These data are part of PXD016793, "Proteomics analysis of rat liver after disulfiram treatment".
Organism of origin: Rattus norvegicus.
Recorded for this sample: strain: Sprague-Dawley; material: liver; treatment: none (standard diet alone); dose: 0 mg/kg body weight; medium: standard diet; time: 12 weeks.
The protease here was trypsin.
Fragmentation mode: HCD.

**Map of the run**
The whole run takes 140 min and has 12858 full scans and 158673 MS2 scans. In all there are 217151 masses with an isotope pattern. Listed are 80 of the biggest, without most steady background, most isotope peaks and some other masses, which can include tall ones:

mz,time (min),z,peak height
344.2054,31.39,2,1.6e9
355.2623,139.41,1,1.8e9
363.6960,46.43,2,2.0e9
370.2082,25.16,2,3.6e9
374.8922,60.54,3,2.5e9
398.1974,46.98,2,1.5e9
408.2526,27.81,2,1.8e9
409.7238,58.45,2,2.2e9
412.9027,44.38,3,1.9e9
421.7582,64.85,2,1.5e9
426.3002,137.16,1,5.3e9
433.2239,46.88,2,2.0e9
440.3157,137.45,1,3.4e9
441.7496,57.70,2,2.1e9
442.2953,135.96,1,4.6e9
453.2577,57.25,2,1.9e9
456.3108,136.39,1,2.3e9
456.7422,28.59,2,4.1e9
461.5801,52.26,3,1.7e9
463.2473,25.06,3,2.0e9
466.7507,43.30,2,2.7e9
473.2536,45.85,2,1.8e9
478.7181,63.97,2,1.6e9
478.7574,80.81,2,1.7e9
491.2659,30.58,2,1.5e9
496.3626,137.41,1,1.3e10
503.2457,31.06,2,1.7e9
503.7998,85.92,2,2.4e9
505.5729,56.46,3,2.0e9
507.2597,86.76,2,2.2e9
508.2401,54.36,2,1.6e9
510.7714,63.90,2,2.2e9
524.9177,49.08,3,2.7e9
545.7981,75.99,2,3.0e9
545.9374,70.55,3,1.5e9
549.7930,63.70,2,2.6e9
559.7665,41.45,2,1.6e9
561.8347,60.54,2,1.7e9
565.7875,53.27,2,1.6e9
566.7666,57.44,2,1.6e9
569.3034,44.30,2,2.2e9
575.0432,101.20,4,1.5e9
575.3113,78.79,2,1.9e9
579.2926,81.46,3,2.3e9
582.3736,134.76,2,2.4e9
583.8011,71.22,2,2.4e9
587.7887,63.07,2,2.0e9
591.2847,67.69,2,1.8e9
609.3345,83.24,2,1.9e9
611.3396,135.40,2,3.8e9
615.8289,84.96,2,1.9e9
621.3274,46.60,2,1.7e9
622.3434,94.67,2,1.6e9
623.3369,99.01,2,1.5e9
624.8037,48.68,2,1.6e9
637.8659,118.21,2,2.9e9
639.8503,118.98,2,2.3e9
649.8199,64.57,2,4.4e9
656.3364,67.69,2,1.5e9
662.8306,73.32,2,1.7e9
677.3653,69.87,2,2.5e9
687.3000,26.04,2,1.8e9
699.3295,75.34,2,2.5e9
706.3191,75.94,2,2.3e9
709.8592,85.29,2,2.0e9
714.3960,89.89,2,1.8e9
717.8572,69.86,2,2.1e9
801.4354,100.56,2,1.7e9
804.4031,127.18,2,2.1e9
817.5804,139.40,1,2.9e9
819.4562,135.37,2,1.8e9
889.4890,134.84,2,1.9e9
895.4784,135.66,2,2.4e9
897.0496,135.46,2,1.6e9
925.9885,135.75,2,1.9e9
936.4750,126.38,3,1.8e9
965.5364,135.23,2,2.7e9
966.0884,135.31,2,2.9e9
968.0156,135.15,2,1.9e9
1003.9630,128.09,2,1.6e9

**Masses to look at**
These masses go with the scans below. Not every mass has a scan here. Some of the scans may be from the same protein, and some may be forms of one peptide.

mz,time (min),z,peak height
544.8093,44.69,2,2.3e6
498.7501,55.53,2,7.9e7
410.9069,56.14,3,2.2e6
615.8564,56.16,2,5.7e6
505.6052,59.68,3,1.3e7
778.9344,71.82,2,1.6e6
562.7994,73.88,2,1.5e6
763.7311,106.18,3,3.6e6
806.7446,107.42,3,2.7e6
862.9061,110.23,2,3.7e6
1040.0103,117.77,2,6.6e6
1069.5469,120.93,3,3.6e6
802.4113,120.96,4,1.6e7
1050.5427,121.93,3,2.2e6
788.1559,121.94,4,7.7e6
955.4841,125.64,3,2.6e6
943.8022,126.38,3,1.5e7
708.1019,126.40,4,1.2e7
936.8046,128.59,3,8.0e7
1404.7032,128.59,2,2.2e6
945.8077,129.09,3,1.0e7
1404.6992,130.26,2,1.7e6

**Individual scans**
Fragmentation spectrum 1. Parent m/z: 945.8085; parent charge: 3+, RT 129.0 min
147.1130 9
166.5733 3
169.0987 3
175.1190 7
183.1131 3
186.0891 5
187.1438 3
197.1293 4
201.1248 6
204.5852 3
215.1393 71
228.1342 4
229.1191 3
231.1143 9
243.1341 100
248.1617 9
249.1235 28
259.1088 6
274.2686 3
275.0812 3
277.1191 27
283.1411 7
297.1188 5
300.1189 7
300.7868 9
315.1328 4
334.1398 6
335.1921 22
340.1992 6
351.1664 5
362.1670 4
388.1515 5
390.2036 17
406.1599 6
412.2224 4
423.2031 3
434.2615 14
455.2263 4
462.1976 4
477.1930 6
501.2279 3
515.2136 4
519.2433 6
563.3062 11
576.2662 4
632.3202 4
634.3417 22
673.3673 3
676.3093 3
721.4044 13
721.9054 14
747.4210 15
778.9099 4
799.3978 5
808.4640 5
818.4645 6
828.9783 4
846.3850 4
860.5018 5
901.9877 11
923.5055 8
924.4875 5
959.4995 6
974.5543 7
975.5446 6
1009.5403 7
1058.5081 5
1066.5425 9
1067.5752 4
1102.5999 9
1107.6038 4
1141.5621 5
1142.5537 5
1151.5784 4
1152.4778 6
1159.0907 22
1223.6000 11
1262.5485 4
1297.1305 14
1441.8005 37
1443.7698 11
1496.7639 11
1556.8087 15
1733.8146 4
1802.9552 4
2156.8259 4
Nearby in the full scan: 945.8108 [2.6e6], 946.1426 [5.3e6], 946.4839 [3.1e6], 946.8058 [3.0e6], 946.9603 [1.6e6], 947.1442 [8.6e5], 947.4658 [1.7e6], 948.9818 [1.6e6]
Fragment ions:
243.1341 b2
215.1393 a2
1441.8005 y13
249.1235 internal-EF-CO
277.1191 internal-EF
335.1921 y3
634.3417 y6
1159.0907 y21²⁺
390.2036 b3
747.4210 y7
1556.8087 y14
434.2615 y4
721.9054 y13²⁺ M+1
1297.1305 y23²⁺
721.4044 y13²⁺
1223.6000 y22²⁺
901.9877 y16²⁺
563.3062 y5
248.1617 y2
1066.5425 y19²⁺
147.1130 y1
1102.5999 y10
974.5543 y9
334.1398 internal-FEG
340.1992 internal-PNK
259.1088 internal-EF-H2O
406.1599 internal-EFE
519.2433 b4
201.1248 internal-EV-CO
959.4995 y17²⁺
860.5018 y8
186.0891 internal-GQ
388.1515 internal-EFE-H2O
1262.5485 b11-NH3
1802.9552 y16
576.2662 b5
455.2263 internal-DPNK
462.1976 internal-FEGQ
778.9099 y14²⁺
1733.8146 b15
228.1342 internal-NL
229.1191 internal-EV
501.2279 b4-H2O
Possible sequences:
1) IEFEGQS[Formyl]VDFVDPNKQNLIAEVSTK (confidence 0.85)

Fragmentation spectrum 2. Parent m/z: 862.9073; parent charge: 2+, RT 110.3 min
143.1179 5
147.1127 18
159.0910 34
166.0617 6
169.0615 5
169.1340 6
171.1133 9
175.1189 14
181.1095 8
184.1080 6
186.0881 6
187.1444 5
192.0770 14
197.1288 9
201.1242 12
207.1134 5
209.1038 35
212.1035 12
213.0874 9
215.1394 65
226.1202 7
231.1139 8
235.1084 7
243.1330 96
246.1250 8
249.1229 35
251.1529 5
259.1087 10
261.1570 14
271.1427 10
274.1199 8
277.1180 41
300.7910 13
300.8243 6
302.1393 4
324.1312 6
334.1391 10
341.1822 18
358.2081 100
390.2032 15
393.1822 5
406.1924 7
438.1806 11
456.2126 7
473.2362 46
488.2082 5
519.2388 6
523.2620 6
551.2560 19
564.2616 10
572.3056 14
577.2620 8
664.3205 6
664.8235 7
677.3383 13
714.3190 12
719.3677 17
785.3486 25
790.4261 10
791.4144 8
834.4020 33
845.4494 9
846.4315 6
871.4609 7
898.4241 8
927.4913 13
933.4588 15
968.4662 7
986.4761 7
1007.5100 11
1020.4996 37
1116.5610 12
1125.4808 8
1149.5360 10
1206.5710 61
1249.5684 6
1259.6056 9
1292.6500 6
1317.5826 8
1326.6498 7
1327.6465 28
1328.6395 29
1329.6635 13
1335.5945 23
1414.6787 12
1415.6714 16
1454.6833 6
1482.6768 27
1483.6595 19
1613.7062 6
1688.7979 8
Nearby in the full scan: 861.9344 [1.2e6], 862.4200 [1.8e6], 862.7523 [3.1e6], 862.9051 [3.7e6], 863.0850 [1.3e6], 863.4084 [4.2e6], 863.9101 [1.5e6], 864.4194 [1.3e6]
Compared with scan 1, the neutral mass is about 1110.60 Da lighter. Recurring here: that scan's b2, b3, b4 and y1.
Fragment ions:
358.2081 y3
243.1330 b2
215.1394 a2
1206.5710 y11
473.2362 y4
277.1180 internal-EF
1020.4996 y9
249.1229 internal-EF-CO
834.4020 y7
1482.6768 y13
1335.5945 y12
341.1822 y3-NH3
147.1127 y1
719.3677 y6
390.2032 b3
933.4588 y8
261.1570 y2
572.3056 y5
212.1035 internal-PN
334.1391 internal-FEG
1149.5360 y10
259.1087 internal-EF-H2O
213.0874 internal-DP
1317.5826 y12-H2O
456.2126 y4-NH3
519.2388 b4
184.1080 internal-PN-CO
Possible sequences:
1) IEFEGQ[Deamidated]SVDFVDPNK (confidence 0.99)

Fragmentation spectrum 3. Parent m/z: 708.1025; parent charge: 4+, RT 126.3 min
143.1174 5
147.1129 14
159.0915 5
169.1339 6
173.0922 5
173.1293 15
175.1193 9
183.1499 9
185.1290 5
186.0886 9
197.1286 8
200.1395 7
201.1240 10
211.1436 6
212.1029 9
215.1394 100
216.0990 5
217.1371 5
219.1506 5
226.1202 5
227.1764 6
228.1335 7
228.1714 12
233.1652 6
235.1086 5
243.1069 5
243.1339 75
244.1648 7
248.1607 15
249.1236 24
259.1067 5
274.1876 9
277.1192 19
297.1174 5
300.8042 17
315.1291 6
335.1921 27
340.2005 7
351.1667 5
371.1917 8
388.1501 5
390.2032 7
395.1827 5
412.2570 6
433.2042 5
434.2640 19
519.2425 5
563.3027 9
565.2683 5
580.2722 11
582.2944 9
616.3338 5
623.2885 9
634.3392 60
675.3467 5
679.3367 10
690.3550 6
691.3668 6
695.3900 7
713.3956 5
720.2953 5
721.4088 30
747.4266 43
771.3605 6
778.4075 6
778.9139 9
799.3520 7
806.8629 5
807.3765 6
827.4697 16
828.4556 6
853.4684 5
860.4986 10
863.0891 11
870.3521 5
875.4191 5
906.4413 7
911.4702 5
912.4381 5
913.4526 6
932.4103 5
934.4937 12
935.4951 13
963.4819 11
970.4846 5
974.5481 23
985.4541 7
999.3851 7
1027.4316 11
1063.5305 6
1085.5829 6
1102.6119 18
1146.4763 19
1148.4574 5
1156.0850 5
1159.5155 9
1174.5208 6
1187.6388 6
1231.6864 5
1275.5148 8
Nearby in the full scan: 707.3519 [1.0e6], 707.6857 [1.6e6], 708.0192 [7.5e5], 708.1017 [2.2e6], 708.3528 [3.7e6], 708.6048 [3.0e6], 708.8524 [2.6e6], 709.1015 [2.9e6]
Compared with scan 1, the neutral mass is about 6.02 Da lighter. Recurring here: that scan's y5, y6, y7, y8, y9, y10, y13²⁺ and y14²⁺. Shifted by that mass, divided by the ion's charge: that scan's y19²⁺ to 1063.5305, y21²⁺ to 1156.0850.
Fragment ions:
215.1394 a2
243.1339 b2
634.3392 y6
747.4266 y7
721.4088 y13²⁺
335.1921 y3
249.1236 internal-EF-CO
974.5481 y9
277.1192 internal-EF
434.2640 y4
1102.6119 y10
248.1607 y2
147.1129 y1
863.0891 y23³⁺
1027.4316 b9
860.4986 y8
778.9139 y14²⁺
212.1029 internal-PN
563.3027 y5
186.0886 internal-GQ
340.2005 internal-PNK
390.2032 b3
228.1335 internal-NL
985.4541 b17²⁺
200.1395 internal-NL-CO
1063.5305 y19²⁺
1174.5208 b10
1085.5829 y10-NH3
412.2570 internal-NLIA
315.1291 internal-EGQ
828.4556 y15²⁺
227.1764 internal-LI
259.1067 internal-EF-H2O
185.1290 internal-IA
159.0915 y3-H2O²⁺
970.4846 y17²⁺
1156.0850 y21²⁺
216.0990 internal-QS
243.1069 internal-QN
297.1174 internal-EGQ-H2O
519.2425 b4
616.3338 y6-H2O
Possible sequences:
1) IEFEGQSVDFVDPNKQNLIAEVSTK plus a sodium ion in place of a proton (+21.982 Da), site not determined (confidence 0.90)

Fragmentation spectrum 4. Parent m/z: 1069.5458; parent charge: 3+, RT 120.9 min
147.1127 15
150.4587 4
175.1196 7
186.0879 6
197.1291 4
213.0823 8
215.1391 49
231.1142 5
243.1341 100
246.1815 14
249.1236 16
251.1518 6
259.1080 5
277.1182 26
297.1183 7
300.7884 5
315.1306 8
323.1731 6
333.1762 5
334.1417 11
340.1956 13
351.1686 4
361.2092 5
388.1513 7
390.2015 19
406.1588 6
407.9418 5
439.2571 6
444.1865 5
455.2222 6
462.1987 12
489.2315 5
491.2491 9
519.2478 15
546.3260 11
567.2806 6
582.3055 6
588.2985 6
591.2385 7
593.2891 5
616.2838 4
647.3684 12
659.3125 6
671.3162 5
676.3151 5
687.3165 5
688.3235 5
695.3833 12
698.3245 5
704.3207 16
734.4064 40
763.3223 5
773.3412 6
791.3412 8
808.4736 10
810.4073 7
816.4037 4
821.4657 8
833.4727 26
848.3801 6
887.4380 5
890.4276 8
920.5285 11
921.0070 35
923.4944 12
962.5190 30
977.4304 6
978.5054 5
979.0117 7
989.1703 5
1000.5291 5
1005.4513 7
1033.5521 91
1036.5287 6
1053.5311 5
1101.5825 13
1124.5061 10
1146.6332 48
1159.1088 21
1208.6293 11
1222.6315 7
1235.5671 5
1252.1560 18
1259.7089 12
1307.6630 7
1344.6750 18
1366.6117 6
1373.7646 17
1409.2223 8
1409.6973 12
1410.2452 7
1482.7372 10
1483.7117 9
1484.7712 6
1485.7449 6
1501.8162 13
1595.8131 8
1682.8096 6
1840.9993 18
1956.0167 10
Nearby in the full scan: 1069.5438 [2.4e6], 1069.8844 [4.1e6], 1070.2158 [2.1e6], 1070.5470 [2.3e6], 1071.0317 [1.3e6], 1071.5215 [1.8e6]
Relative to scan 1, this peptide measures about 371.21 Da heavier. The peaks in common include scan 1's b2, b3, b4 and y1. Shifted by that mass, divided by the ion's charge: that scan's y19²⁺ to 1252.1560 (y22²⁺ here), y21²⁺ to 1344.6750 (y24²⁺ here), y22²⁺ to 1409.2223 (y25²⁺ here), y23²⁺ to 1482.7372 (y26²⁺ here).
Fragment ions:
243.1341 b2
1033.5521 y9
215.1391 a2
1146.6332 y10
734.4064 y6
921.0070 y16²⁺
962.5190 y8
277.1182 internal-EF
833.4727 y7
1159.1088 y20²⁺
390.2015 b3
1252.1560 y22²⁺
1344.6750 y24²⁺
1840.9993 y16
1373.7646 y12
704.3207 b6
249.1236 internal-EF-CO
519.2478 b4
147.1127 y1
246.1815 y2
1101.5825 y19²⁺
340.1956 internal-PNK
1501.8162 y13
1259.7089 y11
462.1987 internal-FEGQ
695.3833 internal-PNKQNL
647.3684 y5
1208.6293 y21²⁺
546.3260 y4
334.1417 internal-FEG
1482.7372 y26²⁺
1956.0167 y17
491.2491 a4
791.3412 b7
315.1306 internal-EGQ
890.4276 b8
1409.2223 y25²⁺
388.1513 internal-EFE-H2O
1005.4513 b9
979.0117 y17²⁺ M+1
297.1183 internal-EGQ-H2O
1307.6630 y23-NH3²⁺
186.0879 internal-GQ
455.2222 internal-DPNK
1366.6117 b12
1484.7712 y13-NH3
406.1588 internal-EFE
773.3412 b7-H2O
361.2092 y3
489.2315 internal-STK[Carbamidomethyl]D
259.1080 internal-EF-H2O
978.5054 y17²⁺
Possible sequences:
1) IEFEGQSVDFVDPNKQNLIAEVSTK[Carbamidomethyl]DVK (confidence 0.90)

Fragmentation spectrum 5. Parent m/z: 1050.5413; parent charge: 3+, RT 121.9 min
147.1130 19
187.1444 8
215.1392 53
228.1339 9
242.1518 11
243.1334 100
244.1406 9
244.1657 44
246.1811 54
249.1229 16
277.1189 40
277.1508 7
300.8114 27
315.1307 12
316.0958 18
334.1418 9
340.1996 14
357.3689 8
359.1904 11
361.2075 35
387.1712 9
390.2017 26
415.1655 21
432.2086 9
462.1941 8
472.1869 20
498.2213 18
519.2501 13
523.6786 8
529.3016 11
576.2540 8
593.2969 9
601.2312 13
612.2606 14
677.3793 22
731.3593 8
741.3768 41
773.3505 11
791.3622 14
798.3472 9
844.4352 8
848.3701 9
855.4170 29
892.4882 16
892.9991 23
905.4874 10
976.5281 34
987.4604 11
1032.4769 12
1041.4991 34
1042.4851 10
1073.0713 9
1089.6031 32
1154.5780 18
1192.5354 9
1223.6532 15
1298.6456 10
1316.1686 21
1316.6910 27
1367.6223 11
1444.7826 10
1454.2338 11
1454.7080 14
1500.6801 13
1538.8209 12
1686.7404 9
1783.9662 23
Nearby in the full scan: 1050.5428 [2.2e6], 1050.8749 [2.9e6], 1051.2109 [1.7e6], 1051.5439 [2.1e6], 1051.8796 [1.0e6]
Relative to scan 4, the neutral mass is about 57.01 Da lighter. Shared peaks include scan 4's b2, b3, b4, y1, y2 and y3. Moved by the same mass: that scan's y6 to 677.3793, y8 to 905.4874, y9 to 976.5281, y10 to 1089.6031, y13 to 1444.7826.
Fragment ions:
243.1334 b2
246.1811 y2
215.1392 a2
277.1189 internal-EF
361.2075 y3
976.5281 y9
1089.6031 y10
390.2017 b3
1783.9662 y16
677.3793 y6
1316.1686 y24²⁺
147.1130 y1
892.4882 y16²⁺
249.1229 internal-EF-CO
1223.6532 y22²⁺
340.1996 internal-PNK
791.3622 b7
519.2501 b4
315.1307 internal-EGQ
773.3505 b7-H2O
1454.2338 y26²⁺
987.4604 b9-H2O
905.4874 y8
1444.7826 y13
228.1339 internal-NL
1073.0713 y19²⁺
432.2086 internal-STKD
462.1941 internal-FEGQ
Possible sequences:
1) IEFEGQSVDFVDPNKQNLIAEVSTKDVK (confidence 0.99)

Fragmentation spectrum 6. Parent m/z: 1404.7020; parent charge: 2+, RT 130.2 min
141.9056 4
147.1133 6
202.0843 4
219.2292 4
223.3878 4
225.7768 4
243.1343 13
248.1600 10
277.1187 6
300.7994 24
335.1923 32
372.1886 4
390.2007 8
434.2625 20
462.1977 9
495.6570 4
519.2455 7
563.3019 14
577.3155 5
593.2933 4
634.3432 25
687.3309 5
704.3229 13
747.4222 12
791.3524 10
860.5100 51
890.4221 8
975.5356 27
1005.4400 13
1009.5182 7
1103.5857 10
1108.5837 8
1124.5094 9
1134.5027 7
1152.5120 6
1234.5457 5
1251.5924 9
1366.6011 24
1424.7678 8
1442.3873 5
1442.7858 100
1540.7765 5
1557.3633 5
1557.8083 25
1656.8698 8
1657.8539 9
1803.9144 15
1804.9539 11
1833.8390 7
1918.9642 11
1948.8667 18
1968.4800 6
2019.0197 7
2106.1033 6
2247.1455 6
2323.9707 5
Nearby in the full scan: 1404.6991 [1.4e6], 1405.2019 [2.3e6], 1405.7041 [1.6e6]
Against scan 2, this peptide measures about 1083.59 Da heavier. Shared peaks include that scan's b2, b3, b4 and y1.
Fragment ions:
1442.7858 y13
860.5100 y8
335.1923 y3
975.5356 y9
1557.8083 y14
634.3432 y6
1366.6011 b12
434.2625 y4
1948.8667 b17
1803.9144 y16
563.3019 y5
1005.4400 b9
243.1343 b2
704.3229 b6
747.4222 y7
1918.9642 y17
791.3524 b7
248.1600 y2
1103.5857 y10
1251.5924 b11
462.1977 internal-FEGQ
890.4221 b8
390.2007 b3
1424.7678 y13-H2O
1656.8698 y15
1833.8390 b16
519.2455 b4
1009.5182 y18²⁺
1134.5027 b10-H2O
277.1187 internal-EF
1152.5120 b10
147.1133 y1
1540.7765 y14-NH3
1234.5457 b11-NH3
372.1886 b3-H2O
Possible sequences:
1) IEFEGQSVDFVDPNKQN[Deamidated]LIAEVSTK (confidence 0.99)

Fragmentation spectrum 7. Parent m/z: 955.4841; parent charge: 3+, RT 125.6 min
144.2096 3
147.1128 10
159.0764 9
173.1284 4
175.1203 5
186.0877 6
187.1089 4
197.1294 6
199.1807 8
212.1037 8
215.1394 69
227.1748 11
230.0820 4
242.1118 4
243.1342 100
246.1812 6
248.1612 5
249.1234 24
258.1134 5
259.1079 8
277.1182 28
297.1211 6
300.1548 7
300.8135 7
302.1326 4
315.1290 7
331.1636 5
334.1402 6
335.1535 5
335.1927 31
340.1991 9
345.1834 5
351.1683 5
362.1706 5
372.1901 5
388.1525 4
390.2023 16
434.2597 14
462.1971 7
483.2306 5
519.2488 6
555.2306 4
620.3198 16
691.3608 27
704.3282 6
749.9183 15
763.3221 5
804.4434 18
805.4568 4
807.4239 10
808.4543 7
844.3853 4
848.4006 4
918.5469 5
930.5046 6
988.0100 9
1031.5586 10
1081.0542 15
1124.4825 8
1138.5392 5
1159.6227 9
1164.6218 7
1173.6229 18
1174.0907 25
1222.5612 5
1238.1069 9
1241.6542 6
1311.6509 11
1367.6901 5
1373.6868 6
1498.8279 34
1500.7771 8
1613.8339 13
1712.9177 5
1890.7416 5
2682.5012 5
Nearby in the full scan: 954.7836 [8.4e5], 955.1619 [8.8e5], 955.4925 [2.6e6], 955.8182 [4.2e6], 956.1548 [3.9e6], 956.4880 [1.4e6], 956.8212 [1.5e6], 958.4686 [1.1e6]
Relative to scan 1, the neutral mass is about 29.03 Da heavier. Shared peaks include that scan's b2, b3, b4, y1, y2, y3 and y4. Shifted by that mass, divided by the ion's charge: that scan's y19²⁺ to 1081.0542, y21²⁺ to 1173.6229, y22²⁺ to 1238.1069, y23²⁺ to 1311.6509.
Fragment ions:
243.1342 b2
215.1394 a2
1498.8279 y13
335.1927 y3
277.1182 internal-EF
691.3608 y6
249.1234 internal-EF-CO
1173.6229 y21²⁺
804.4434 y7
390.2023 b3
620.3198 y5
1081.0542 y19²⁺
749.9183 y13²⁺
434.2597 y4
1613.8339 y14
1311.6509 y23²⁺
227.1748 internal-LI
1031.5586 y9
807.4239 y14²⁺
147.1128 y1
1159.6227 y10
988.0100 y17²⁺
340.1991 internal-PNK
1238.1069 y22²⁺
212.1037 internal-PN
259.1079 internal-EF-H2O
199.1807 internal-LI-CO
315.1290 internal-EGQ
462.1971 internal-FEGQ
297.1211 internal-EGQ-H2O
519.2488 b4
334.1402 internal-FEG
930.5046 y16²⁺
704.3282 b6
186.0877 internal-GQ
248.1612 y2
1367.6901 y24-NH3²⁺
362.1706 internal-VDF
1712.9177 y15
372.1901 b3-H2O
844.3853 b15-H2O²⁺
187.1089 internal-SV
302.1326 internal-SVD
Possible sequences:
1) IEFEGQSVDFVDPNKQNLIAE[Carbamidomethyl]VSTK (confidence 0.90)

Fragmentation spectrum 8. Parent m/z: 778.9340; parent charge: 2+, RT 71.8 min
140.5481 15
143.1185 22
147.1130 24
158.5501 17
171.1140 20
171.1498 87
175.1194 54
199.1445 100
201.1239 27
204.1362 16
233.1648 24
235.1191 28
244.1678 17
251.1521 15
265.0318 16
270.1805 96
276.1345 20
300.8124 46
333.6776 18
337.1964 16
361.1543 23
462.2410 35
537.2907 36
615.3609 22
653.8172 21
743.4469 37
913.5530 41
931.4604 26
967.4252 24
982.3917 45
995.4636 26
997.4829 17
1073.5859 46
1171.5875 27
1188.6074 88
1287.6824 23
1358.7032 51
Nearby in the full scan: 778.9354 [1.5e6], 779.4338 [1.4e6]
Fragment ions:
199.1445 b2
270.1805 b3
1188.6074 y10
171.1498 a2
175.1194 y1
1358.7032 y12
1073.5859 y9
913.5530 y8
743.4469 y6
537.2907 y9²⁺
1171.5875 y10-NH3
1287.6824 y11
615.3609 y5
143.1185 internal-VA-CO
171.1140 internal-VA
Possible sequences:
1) VVAVDC[Carbamidomethyl]GIKNNVIR (confidence 0.99)

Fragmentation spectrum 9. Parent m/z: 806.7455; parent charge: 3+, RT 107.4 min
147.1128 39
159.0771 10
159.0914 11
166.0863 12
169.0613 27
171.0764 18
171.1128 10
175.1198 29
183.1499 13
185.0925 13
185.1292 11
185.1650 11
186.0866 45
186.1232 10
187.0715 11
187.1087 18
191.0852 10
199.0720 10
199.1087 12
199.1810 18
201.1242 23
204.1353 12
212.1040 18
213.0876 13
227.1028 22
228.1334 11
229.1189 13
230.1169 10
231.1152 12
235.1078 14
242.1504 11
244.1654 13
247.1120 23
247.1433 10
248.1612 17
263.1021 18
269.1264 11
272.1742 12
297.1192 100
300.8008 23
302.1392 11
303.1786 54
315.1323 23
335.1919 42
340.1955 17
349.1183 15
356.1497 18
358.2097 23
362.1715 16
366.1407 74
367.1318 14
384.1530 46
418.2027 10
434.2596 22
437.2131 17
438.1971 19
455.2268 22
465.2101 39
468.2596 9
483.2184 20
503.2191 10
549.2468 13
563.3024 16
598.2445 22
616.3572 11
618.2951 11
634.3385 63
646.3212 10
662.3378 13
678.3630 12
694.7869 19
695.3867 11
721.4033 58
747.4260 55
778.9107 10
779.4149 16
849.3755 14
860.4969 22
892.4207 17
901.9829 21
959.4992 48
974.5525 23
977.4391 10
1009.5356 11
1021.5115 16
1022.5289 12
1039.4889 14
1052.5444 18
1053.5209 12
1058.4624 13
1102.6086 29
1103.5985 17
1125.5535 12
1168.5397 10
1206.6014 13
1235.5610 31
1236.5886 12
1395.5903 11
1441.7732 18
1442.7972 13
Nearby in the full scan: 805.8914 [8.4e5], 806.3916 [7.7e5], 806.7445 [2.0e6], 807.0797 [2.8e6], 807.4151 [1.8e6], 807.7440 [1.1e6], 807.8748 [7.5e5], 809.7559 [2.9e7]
Against scan 7, this peptide measures about 446.22 Da lighter. The peaks in common include that scan's y1, y2, y3 and y4.
Fragment ions:
297.1192 b3-H2O
634.3385 y6
721.4033 y13²⁺
747.4260 y7
959.4992 y17²⁺
384.1530 b4-H2O
335.1919 y3
147.1128 y1
1102.6086 y10
169.0613 b2-H2O
974.5525 y9
315.1323 b3
434.2596 y4
455.2268 internal-DPNK
860.4969 y8
598.2445 b6-H2O
901.9829 y16²⁺
483.2184 b5-H2O
1052.5444 y19²⁺
248.1612 y2
340.1955 internal-PNK
779.4149 y14²⁺ M+1
362.1715 internal-VDF
563.3024 y5
187.0715 b2
695.3867 internal-PNKQNL
159.0771 a2
778.9107 y14²⁺
468.2596 internal-PNKQ
Possible sequences:
1) EGQSVDFVDPNKQNLIAEVSTK (confidence 0.99)

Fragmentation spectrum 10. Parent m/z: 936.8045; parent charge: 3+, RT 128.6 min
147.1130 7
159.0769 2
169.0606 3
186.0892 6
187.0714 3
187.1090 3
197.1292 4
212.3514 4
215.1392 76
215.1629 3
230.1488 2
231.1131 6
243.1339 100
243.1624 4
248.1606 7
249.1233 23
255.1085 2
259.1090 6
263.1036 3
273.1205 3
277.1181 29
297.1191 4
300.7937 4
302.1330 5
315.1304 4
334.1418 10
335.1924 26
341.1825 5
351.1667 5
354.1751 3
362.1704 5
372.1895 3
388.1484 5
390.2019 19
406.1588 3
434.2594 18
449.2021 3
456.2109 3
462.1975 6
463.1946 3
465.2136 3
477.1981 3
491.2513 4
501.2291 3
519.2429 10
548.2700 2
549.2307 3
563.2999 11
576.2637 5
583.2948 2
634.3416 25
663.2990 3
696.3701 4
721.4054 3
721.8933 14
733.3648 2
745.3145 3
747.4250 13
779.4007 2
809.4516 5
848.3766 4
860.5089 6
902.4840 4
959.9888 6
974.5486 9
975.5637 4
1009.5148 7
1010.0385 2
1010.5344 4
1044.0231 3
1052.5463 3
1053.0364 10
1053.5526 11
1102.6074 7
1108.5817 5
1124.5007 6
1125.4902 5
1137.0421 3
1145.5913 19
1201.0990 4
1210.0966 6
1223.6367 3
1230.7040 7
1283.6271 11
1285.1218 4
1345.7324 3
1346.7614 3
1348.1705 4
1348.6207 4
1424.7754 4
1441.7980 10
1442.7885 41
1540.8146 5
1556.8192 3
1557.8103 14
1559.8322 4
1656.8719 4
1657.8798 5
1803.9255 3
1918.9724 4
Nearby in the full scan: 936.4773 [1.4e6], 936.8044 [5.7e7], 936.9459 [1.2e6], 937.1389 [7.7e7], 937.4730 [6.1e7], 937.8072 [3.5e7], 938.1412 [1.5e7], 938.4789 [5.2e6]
Same neutral mass as scan 6, in a different charge state, but 2 min earlier. A modification may sit on another residue here, which would move the fragments between the two sites. Shared peaks include scan 6's y7, y8, y13, y14, y15, y16, y17 and y18²⁺.
Fragment ions:
243.1339 b2
215.1392 a2
1442.7885 y13
277.1181 internal-EF
335.1924 y3
634.3416 y6
249.1233 internal-EF-CO
390.2019 b3
1145.5913 y21²⁺
434.2594 y4
721.8933 y13²⁺
1557.8103 y14
747.4250 y7
563.2999 y5
1283.6271 y23²⁺
1053.0364 y19²⁺
519.2429 b4
334.1418 internal-FEG
974.5486 y9
1009.5148 y18²⁺
1230.7040 y11
248.1606 y2
1102.6074 y10
147.1130 y1
959.9888 y17²⁺
860.5089 y8
462.1975 internal-FEGQ
1210.0966 y22²⁺
259.1090 internal-EF-H2O
388.1484 internal-EFE-H2O
341.1825 internal-PN[Deamidated]K
576.2637 b5
302.1330 internal-SVD
362.1704 internal-VDF
1657.8798 y15 M+1
1348.1705 y24²⁺
1348.6207 b12-H2O
1201.0990 y22-H2O²⁺
315.1304 internal-EGQ
1918.9724 y17
491.2513 a4
902.4840 y16²⁺
1656.8719 y15
696.3701 internal-PN[Deamidated]KQNL
1424.7754 y13-H2O
297.1191 internal-EGQ-H2O
187.1090 internal-SV
449.2021 internal-SVDF
406.1588 internal-EFE
372.1895 b3-H2O
263.1036 internal-DF
273.1205 internal-GQS
187.0714 internal-EG
1044.0231 y19-H2O²⁺
1345.7324 y12
169.0606 internal-EG-H2O
477.1981 internal-DFVD
1803.9255 y16
456.2109 internal-DPN[Deamidated]K
501.2291 b4-H2O
779.4007 y14²⁺
548.2700 a5
255.1085 internal-GQS-H2O
159.0769 internal-EG-CO
230.1488 y2-H2O
Possible sequences:
1) IEFEGQSVDFVDPN[Deamidated]KQNLIAEVSTK (confidence 0.99)

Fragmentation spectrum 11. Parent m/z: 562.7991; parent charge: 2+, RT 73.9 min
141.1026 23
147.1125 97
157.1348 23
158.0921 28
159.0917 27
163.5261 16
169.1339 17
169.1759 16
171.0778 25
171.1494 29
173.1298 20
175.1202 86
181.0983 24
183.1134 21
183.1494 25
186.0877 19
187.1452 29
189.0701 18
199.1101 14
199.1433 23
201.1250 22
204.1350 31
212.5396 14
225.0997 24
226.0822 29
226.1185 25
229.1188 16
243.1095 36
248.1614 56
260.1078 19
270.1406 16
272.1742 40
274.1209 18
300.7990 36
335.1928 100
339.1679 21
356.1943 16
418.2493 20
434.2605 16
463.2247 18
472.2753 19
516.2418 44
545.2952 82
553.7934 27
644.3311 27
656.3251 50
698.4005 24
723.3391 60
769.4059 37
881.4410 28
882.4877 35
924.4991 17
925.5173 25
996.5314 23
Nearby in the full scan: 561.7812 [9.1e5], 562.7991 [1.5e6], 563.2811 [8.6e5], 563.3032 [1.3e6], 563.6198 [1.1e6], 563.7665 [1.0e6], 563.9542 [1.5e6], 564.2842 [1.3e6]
Relative to scan 3, this peptide measures about 1704.80 Da lighter. The peaks in common include that scan's y1, y2, y3 and y4.
Fragment ions:
335.1928 y3
147.1125 y1
248.1614 y2
656.3251 y6
769.4059 y7
243.1095 b2
882.4877 y8
226.0822 b2-NH3
553.7934 precursor-H2O²⁺
225.0997 b2-H2O
996.5314 y9
339.1679 b3-NH3
356.1943 b3
434.2605 y4
Possible sequences:
1) QNLIAEVSTK with a sodium ion in place of a proton (+21.982 Da); the site is not settled (confidence 0.90)

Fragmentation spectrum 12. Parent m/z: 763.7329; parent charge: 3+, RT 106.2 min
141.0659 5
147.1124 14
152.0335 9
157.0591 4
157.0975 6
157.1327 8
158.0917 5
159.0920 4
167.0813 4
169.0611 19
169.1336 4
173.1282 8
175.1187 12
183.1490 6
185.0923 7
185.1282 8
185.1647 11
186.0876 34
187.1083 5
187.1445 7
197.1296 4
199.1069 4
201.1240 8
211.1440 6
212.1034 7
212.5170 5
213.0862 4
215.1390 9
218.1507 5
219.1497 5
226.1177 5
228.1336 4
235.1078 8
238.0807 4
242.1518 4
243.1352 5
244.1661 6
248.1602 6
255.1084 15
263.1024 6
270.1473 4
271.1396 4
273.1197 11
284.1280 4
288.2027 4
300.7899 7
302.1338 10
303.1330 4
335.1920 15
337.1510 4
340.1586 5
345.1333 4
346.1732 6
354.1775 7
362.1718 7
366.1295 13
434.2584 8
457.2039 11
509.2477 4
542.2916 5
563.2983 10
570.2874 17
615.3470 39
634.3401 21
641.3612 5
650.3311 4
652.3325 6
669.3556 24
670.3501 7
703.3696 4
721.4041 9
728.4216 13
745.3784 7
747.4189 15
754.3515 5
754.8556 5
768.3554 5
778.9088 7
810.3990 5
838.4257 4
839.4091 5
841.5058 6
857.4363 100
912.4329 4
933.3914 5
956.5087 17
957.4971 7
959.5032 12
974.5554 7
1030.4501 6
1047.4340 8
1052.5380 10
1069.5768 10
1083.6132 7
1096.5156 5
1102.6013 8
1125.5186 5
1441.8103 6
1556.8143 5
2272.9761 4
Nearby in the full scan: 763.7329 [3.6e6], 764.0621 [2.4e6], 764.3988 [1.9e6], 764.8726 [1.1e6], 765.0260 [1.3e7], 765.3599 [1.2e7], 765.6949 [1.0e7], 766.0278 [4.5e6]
Relative to scan 9, this peptide measures about 129.04 Da lighter. The peaks in common include scan 9's y6, y7, y9, y10, y13²⁺, y14²⁺, y17²⁺ and y19²⁺.
Fragment ions:
186.0876 b2
634.3401 y6
169.0611 b2-NH3
255.1084 b3-H2O
747.4189 y7
335.1920 y3
147.1124 y1
959.5032 y17²⁺
273.1197 b3
563.2983 y5
1052.5380 y19²⁺
302.1338 internal-SVD
721.4041 y13²⁺
434.2584 y4
1102.6013 y10
778.9088 y14²⁺
354.1775 b4-H2O
974.5554 y9
362.1718 internal-VDF
1441.8103 y13
248.1602 y2
158.0917 a2
1556.8143 y14
159.0920 y3-H2O²⁺
Possible sequences:
1) GQSVDFVDPNKQNLIAEVSTK (confidence 0.99)

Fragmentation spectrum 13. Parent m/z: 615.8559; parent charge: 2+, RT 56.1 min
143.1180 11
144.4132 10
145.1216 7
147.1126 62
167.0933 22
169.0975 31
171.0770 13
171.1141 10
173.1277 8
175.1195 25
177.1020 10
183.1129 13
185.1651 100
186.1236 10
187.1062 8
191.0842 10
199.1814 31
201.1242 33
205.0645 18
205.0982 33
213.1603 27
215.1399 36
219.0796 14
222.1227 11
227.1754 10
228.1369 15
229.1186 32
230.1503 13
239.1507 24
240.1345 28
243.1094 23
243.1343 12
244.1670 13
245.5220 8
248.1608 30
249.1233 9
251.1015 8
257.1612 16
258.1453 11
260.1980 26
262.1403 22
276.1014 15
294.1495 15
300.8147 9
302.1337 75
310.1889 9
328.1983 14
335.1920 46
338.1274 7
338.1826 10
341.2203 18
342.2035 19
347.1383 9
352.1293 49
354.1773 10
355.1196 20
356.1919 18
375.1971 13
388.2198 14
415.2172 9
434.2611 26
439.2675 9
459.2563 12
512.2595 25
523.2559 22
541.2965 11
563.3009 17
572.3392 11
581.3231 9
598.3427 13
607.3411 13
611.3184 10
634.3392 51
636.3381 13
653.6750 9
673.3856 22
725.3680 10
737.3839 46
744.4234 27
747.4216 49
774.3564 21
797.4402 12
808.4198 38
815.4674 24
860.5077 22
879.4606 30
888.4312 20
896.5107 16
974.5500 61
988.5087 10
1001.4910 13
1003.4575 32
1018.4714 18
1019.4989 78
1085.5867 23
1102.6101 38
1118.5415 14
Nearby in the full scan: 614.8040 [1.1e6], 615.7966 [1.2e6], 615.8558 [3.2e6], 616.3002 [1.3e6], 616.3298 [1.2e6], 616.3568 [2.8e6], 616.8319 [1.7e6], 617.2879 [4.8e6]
Relative to scan 12, this peptide measures about 1058.48 Da lighter. Recurring here: scan 12's y2, y3, y4, y5, y6, y7, y9 and y10.
Fragment ions:
147.1126 y1
974.5500 y9
634.3392 y6
747.4216 y7
335.1920 y3
1102.6101 y10
248.1608 y2
240.1345 b2-NH3
434.2611 y4
239.1507 b2-H2O
1085.5867 y10-NH3
860.5077 y8
341.2203 internal-NLI
356.1919 internal-QNL
563.3009 y5
257.1612 b2
896.5107 b8
230.1503 y2-H2O
607.3411 precursor-NH3²⁺
797.4402 b7
354.1773 b3-NH3
Possible sequences:
1) KQNLIAEVSTK (confidence 0.99)

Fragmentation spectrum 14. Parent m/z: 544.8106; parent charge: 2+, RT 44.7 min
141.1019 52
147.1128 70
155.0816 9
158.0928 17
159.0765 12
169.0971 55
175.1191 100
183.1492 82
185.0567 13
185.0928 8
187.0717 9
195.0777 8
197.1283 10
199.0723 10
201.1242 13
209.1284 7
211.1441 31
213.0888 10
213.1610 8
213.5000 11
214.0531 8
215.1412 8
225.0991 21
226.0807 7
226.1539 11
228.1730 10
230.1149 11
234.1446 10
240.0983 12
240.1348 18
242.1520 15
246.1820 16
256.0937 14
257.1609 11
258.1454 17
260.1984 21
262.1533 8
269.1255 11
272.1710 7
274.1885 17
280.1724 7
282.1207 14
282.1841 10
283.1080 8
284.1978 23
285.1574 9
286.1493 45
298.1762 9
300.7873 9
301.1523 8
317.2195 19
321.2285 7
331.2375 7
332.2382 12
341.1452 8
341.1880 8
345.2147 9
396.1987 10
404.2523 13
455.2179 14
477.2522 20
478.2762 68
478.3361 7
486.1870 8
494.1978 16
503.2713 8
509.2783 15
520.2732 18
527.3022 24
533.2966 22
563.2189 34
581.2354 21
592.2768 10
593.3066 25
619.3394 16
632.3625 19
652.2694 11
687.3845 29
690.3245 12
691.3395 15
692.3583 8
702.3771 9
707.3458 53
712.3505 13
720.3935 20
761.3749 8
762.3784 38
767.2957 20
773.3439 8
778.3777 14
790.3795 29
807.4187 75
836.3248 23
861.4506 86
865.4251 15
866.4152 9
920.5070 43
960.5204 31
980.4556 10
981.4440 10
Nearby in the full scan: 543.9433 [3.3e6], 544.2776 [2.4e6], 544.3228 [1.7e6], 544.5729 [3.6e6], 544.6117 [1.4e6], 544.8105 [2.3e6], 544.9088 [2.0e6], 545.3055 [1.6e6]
Fragment ions:
861.4506 y8
147.1128 y1
762.3784 y7
211.1441 b2-NH3
960.5204 y9
260.1984 y2
477.2522 y4
317.2195 y3
691.3395 y6
228.1730 b2
592.2768 y5
298.1762 b6-NH3²⁺
Possible sequences:
1) KVVAVDC[Carbamidomethyl]GIK (confidence 0.99)

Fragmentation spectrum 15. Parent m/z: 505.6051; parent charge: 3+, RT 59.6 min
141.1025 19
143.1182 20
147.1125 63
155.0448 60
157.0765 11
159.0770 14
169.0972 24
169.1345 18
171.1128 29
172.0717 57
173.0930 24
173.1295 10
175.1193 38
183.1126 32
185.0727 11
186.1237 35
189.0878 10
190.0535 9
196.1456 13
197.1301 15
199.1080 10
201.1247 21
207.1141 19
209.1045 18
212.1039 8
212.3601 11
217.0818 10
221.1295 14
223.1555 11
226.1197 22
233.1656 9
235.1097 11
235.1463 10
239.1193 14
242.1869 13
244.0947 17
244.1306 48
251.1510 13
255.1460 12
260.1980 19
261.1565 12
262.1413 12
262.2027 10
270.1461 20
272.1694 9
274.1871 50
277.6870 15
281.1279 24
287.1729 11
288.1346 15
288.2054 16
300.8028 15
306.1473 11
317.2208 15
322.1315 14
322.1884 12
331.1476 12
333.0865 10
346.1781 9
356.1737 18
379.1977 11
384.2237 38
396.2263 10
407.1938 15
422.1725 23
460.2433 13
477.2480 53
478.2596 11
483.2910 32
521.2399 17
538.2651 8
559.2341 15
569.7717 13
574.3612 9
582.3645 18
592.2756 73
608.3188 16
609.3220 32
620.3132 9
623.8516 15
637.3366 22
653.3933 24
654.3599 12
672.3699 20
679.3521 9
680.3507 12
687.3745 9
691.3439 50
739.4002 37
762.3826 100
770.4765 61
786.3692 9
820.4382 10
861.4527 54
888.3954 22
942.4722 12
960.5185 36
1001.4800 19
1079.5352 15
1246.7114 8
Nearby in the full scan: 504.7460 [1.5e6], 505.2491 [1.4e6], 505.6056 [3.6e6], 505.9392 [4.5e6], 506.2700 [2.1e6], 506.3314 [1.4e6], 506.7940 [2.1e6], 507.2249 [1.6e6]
Compared with scan 14, the neutral mass is about 426.19 Da heavier. The peaks in common include that scan's y2, y3, y4, y5, y6, y7, y8 and y9. Moved by the same mass: that scan's b2 to 654.3599 (b6 here).
Fragment ions:
762.3826 y7
592.2756 y5
147.1125 y1
155.0448 b2-NH3
172.0717 b2
861.4527 y8
477.2480 y4
691.3439 y6
384.2237 internal-PTK[Carbamidomethyl]
960.5185 y9
483.2910 internal-PTK[Carbamidomethyl]V
637.3366 b6-NH3
672.3699 y12²⁺
260.1980 y2
582.3645 internal-PTK[Carbamidomethyl]VV
317.2208 y3
623.8516 y11²⁺
242.1869 y2-H2O
654.3599 b6
333.0865 internal-DC[Carbamidomethyl]G
346.1781 y6²⁺
538.2651 b5-NH3
Possible sequences:
1) GNPTK[Carbamidomethyl]VVAVDC[Carbamidomethyl]GIK (confidence 0.70)

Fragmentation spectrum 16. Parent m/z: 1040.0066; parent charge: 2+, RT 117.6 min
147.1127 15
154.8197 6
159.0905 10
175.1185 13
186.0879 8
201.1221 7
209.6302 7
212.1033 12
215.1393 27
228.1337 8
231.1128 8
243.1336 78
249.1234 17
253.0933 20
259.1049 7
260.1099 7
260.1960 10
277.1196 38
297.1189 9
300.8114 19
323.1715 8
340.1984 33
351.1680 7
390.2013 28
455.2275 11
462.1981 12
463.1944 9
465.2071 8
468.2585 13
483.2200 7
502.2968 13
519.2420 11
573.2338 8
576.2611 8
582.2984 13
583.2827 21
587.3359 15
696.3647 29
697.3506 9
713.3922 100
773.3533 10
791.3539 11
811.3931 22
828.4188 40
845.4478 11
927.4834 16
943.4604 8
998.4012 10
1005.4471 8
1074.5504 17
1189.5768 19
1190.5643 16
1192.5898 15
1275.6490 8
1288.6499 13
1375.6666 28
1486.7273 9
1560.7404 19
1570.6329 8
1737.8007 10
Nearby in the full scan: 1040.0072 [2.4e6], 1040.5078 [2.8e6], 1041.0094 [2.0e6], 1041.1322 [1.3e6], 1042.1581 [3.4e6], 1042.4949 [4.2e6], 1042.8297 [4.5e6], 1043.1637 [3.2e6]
Compared with scan 7, this peptide measures about 785.43 Da lighter. Recurring here: scan 7's b2, b3 and b4. Shifted by that mass: scan 7's y13 to 713.3922 (y6 here), y14 to 828.4188 (y7 here), y15 to 927.4834 (y8 here).
Fragment ions:
713.3922 y6
243.1336 b2
828.4188 y7
340.1984 internal-PNK
696.3647 y6-NH3
390.2013 b3
1375.6666 y12
215.1393 a2
811.3931 y7-NH3
1560.7404 y14
1189.5768 y10
1074.5504 y9
927.4834 y8
502.2968 y4
1288.6499 y11
582.2984 internal-PNKQN
212.1033 internal-PN
462.1981 internal-FEGQ
519.2420 b4
791.3539 b7
773.3533 b7-H2O
1486.7273 y13-NH3
576.2611 b5
1005.4471 b9
228.1337 y2-H2O
186.0879 internal-GQ
Possible sequences:
1) IEFEGQSVDFVDPNKQNL (confidence 0.99)

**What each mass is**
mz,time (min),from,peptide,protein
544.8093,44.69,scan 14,KVVAVDC[Carbamidomethyl]GIK,Cps1
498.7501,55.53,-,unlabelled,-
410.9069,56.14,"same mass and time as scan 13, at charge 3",KQNLIAEVSTK,Cps1
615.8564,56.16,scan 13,KQNLIAEVSTK,Cps1
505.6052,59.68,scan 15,GNPTK[Carbamidomethyl]VVAVDC[Carbamidomethyl]GIK (uncertain),"Cps1, if the peptide is right"
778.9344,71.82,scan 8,VVAVDC[Carbamidomethyl]GIKNNVIR,Cps1
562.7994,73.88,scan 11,QNLIAEVSTK + a sodium ion in place of a proton (+21.982 Da) (site open),Cps1
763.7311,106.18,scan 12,GQSVDFVDPNKQNLIAEVSTK,Cps1
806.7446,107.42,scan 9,EGQSVDFVDPNKQNLIAEVSTK,Cps1
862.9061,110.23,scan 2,IEFEGQ[Deamidated]SVDFVDPNK,Cps1
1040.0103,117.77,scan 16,IEFEGQSVDFVDPNKQNL,Cps1
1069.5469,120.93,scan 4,IEFEGQSVDFVDPNKQNLIAEVSTK[Carbamidomethyl]DVK,Cps1
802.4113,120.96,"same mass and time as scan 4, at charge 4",IEFEGQSVDFVDPNKQNLIAEVSTK[Carbamidomethyl]DVK,Cps1
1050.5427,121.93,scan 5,IEFEGQSVDFVDPNKQNLIAEVSTKDVK,Cps1
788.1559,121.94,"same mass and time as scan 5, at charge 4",IEFEGQSVDFVDPNKQNLIAEVSTKDVK,Cps1
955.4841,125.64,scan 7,IEFEGQSVDFVDPNKQNLIAE[Carbamidomethyl]VSTK,Cps1
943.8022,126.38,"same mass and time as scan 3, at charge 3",IEFEGQSVDFVDPNKQNLIAEVSTK with a sodium ion in place of a proton (+21.982 Da) (unlocalised),Cps1
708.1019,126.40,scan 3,IEFEGQSVDFVDPNKQNLIAEVSTK with a sodium ion in place of a proton (+21.982 Da) (unlocalised),Cps1
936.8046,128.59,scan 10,IEFEGQSVDFVDPN[Deamidated]KQNLIAEVSTK,Cps1
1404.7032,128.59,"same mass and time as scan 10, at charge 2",IEFEGQSVDFVDPN[Deamidated]KQNLIAEVSTK,Cps1
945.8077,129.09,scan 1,IEFEGQS[Formyl]VDFVDPNKQNLIAEVSTK,Cps1
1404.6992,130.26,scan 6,IEFEGQSVDFVDPNKQN[Deamidated]LIAEVSTK,Cps1

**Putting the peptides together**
- Scans 1, 2, 3, 4, 5, 6, 7, 8, 9, 10, 11, 12, 13, 14 and 16: 10 peptides of Carbamoyl-phosphate synthase [ammonia], mitochondrial (Cps1, P07756). These scans cover residues 183-210 and 219-233 of its 1500 residues. Scan 15 may belong here too.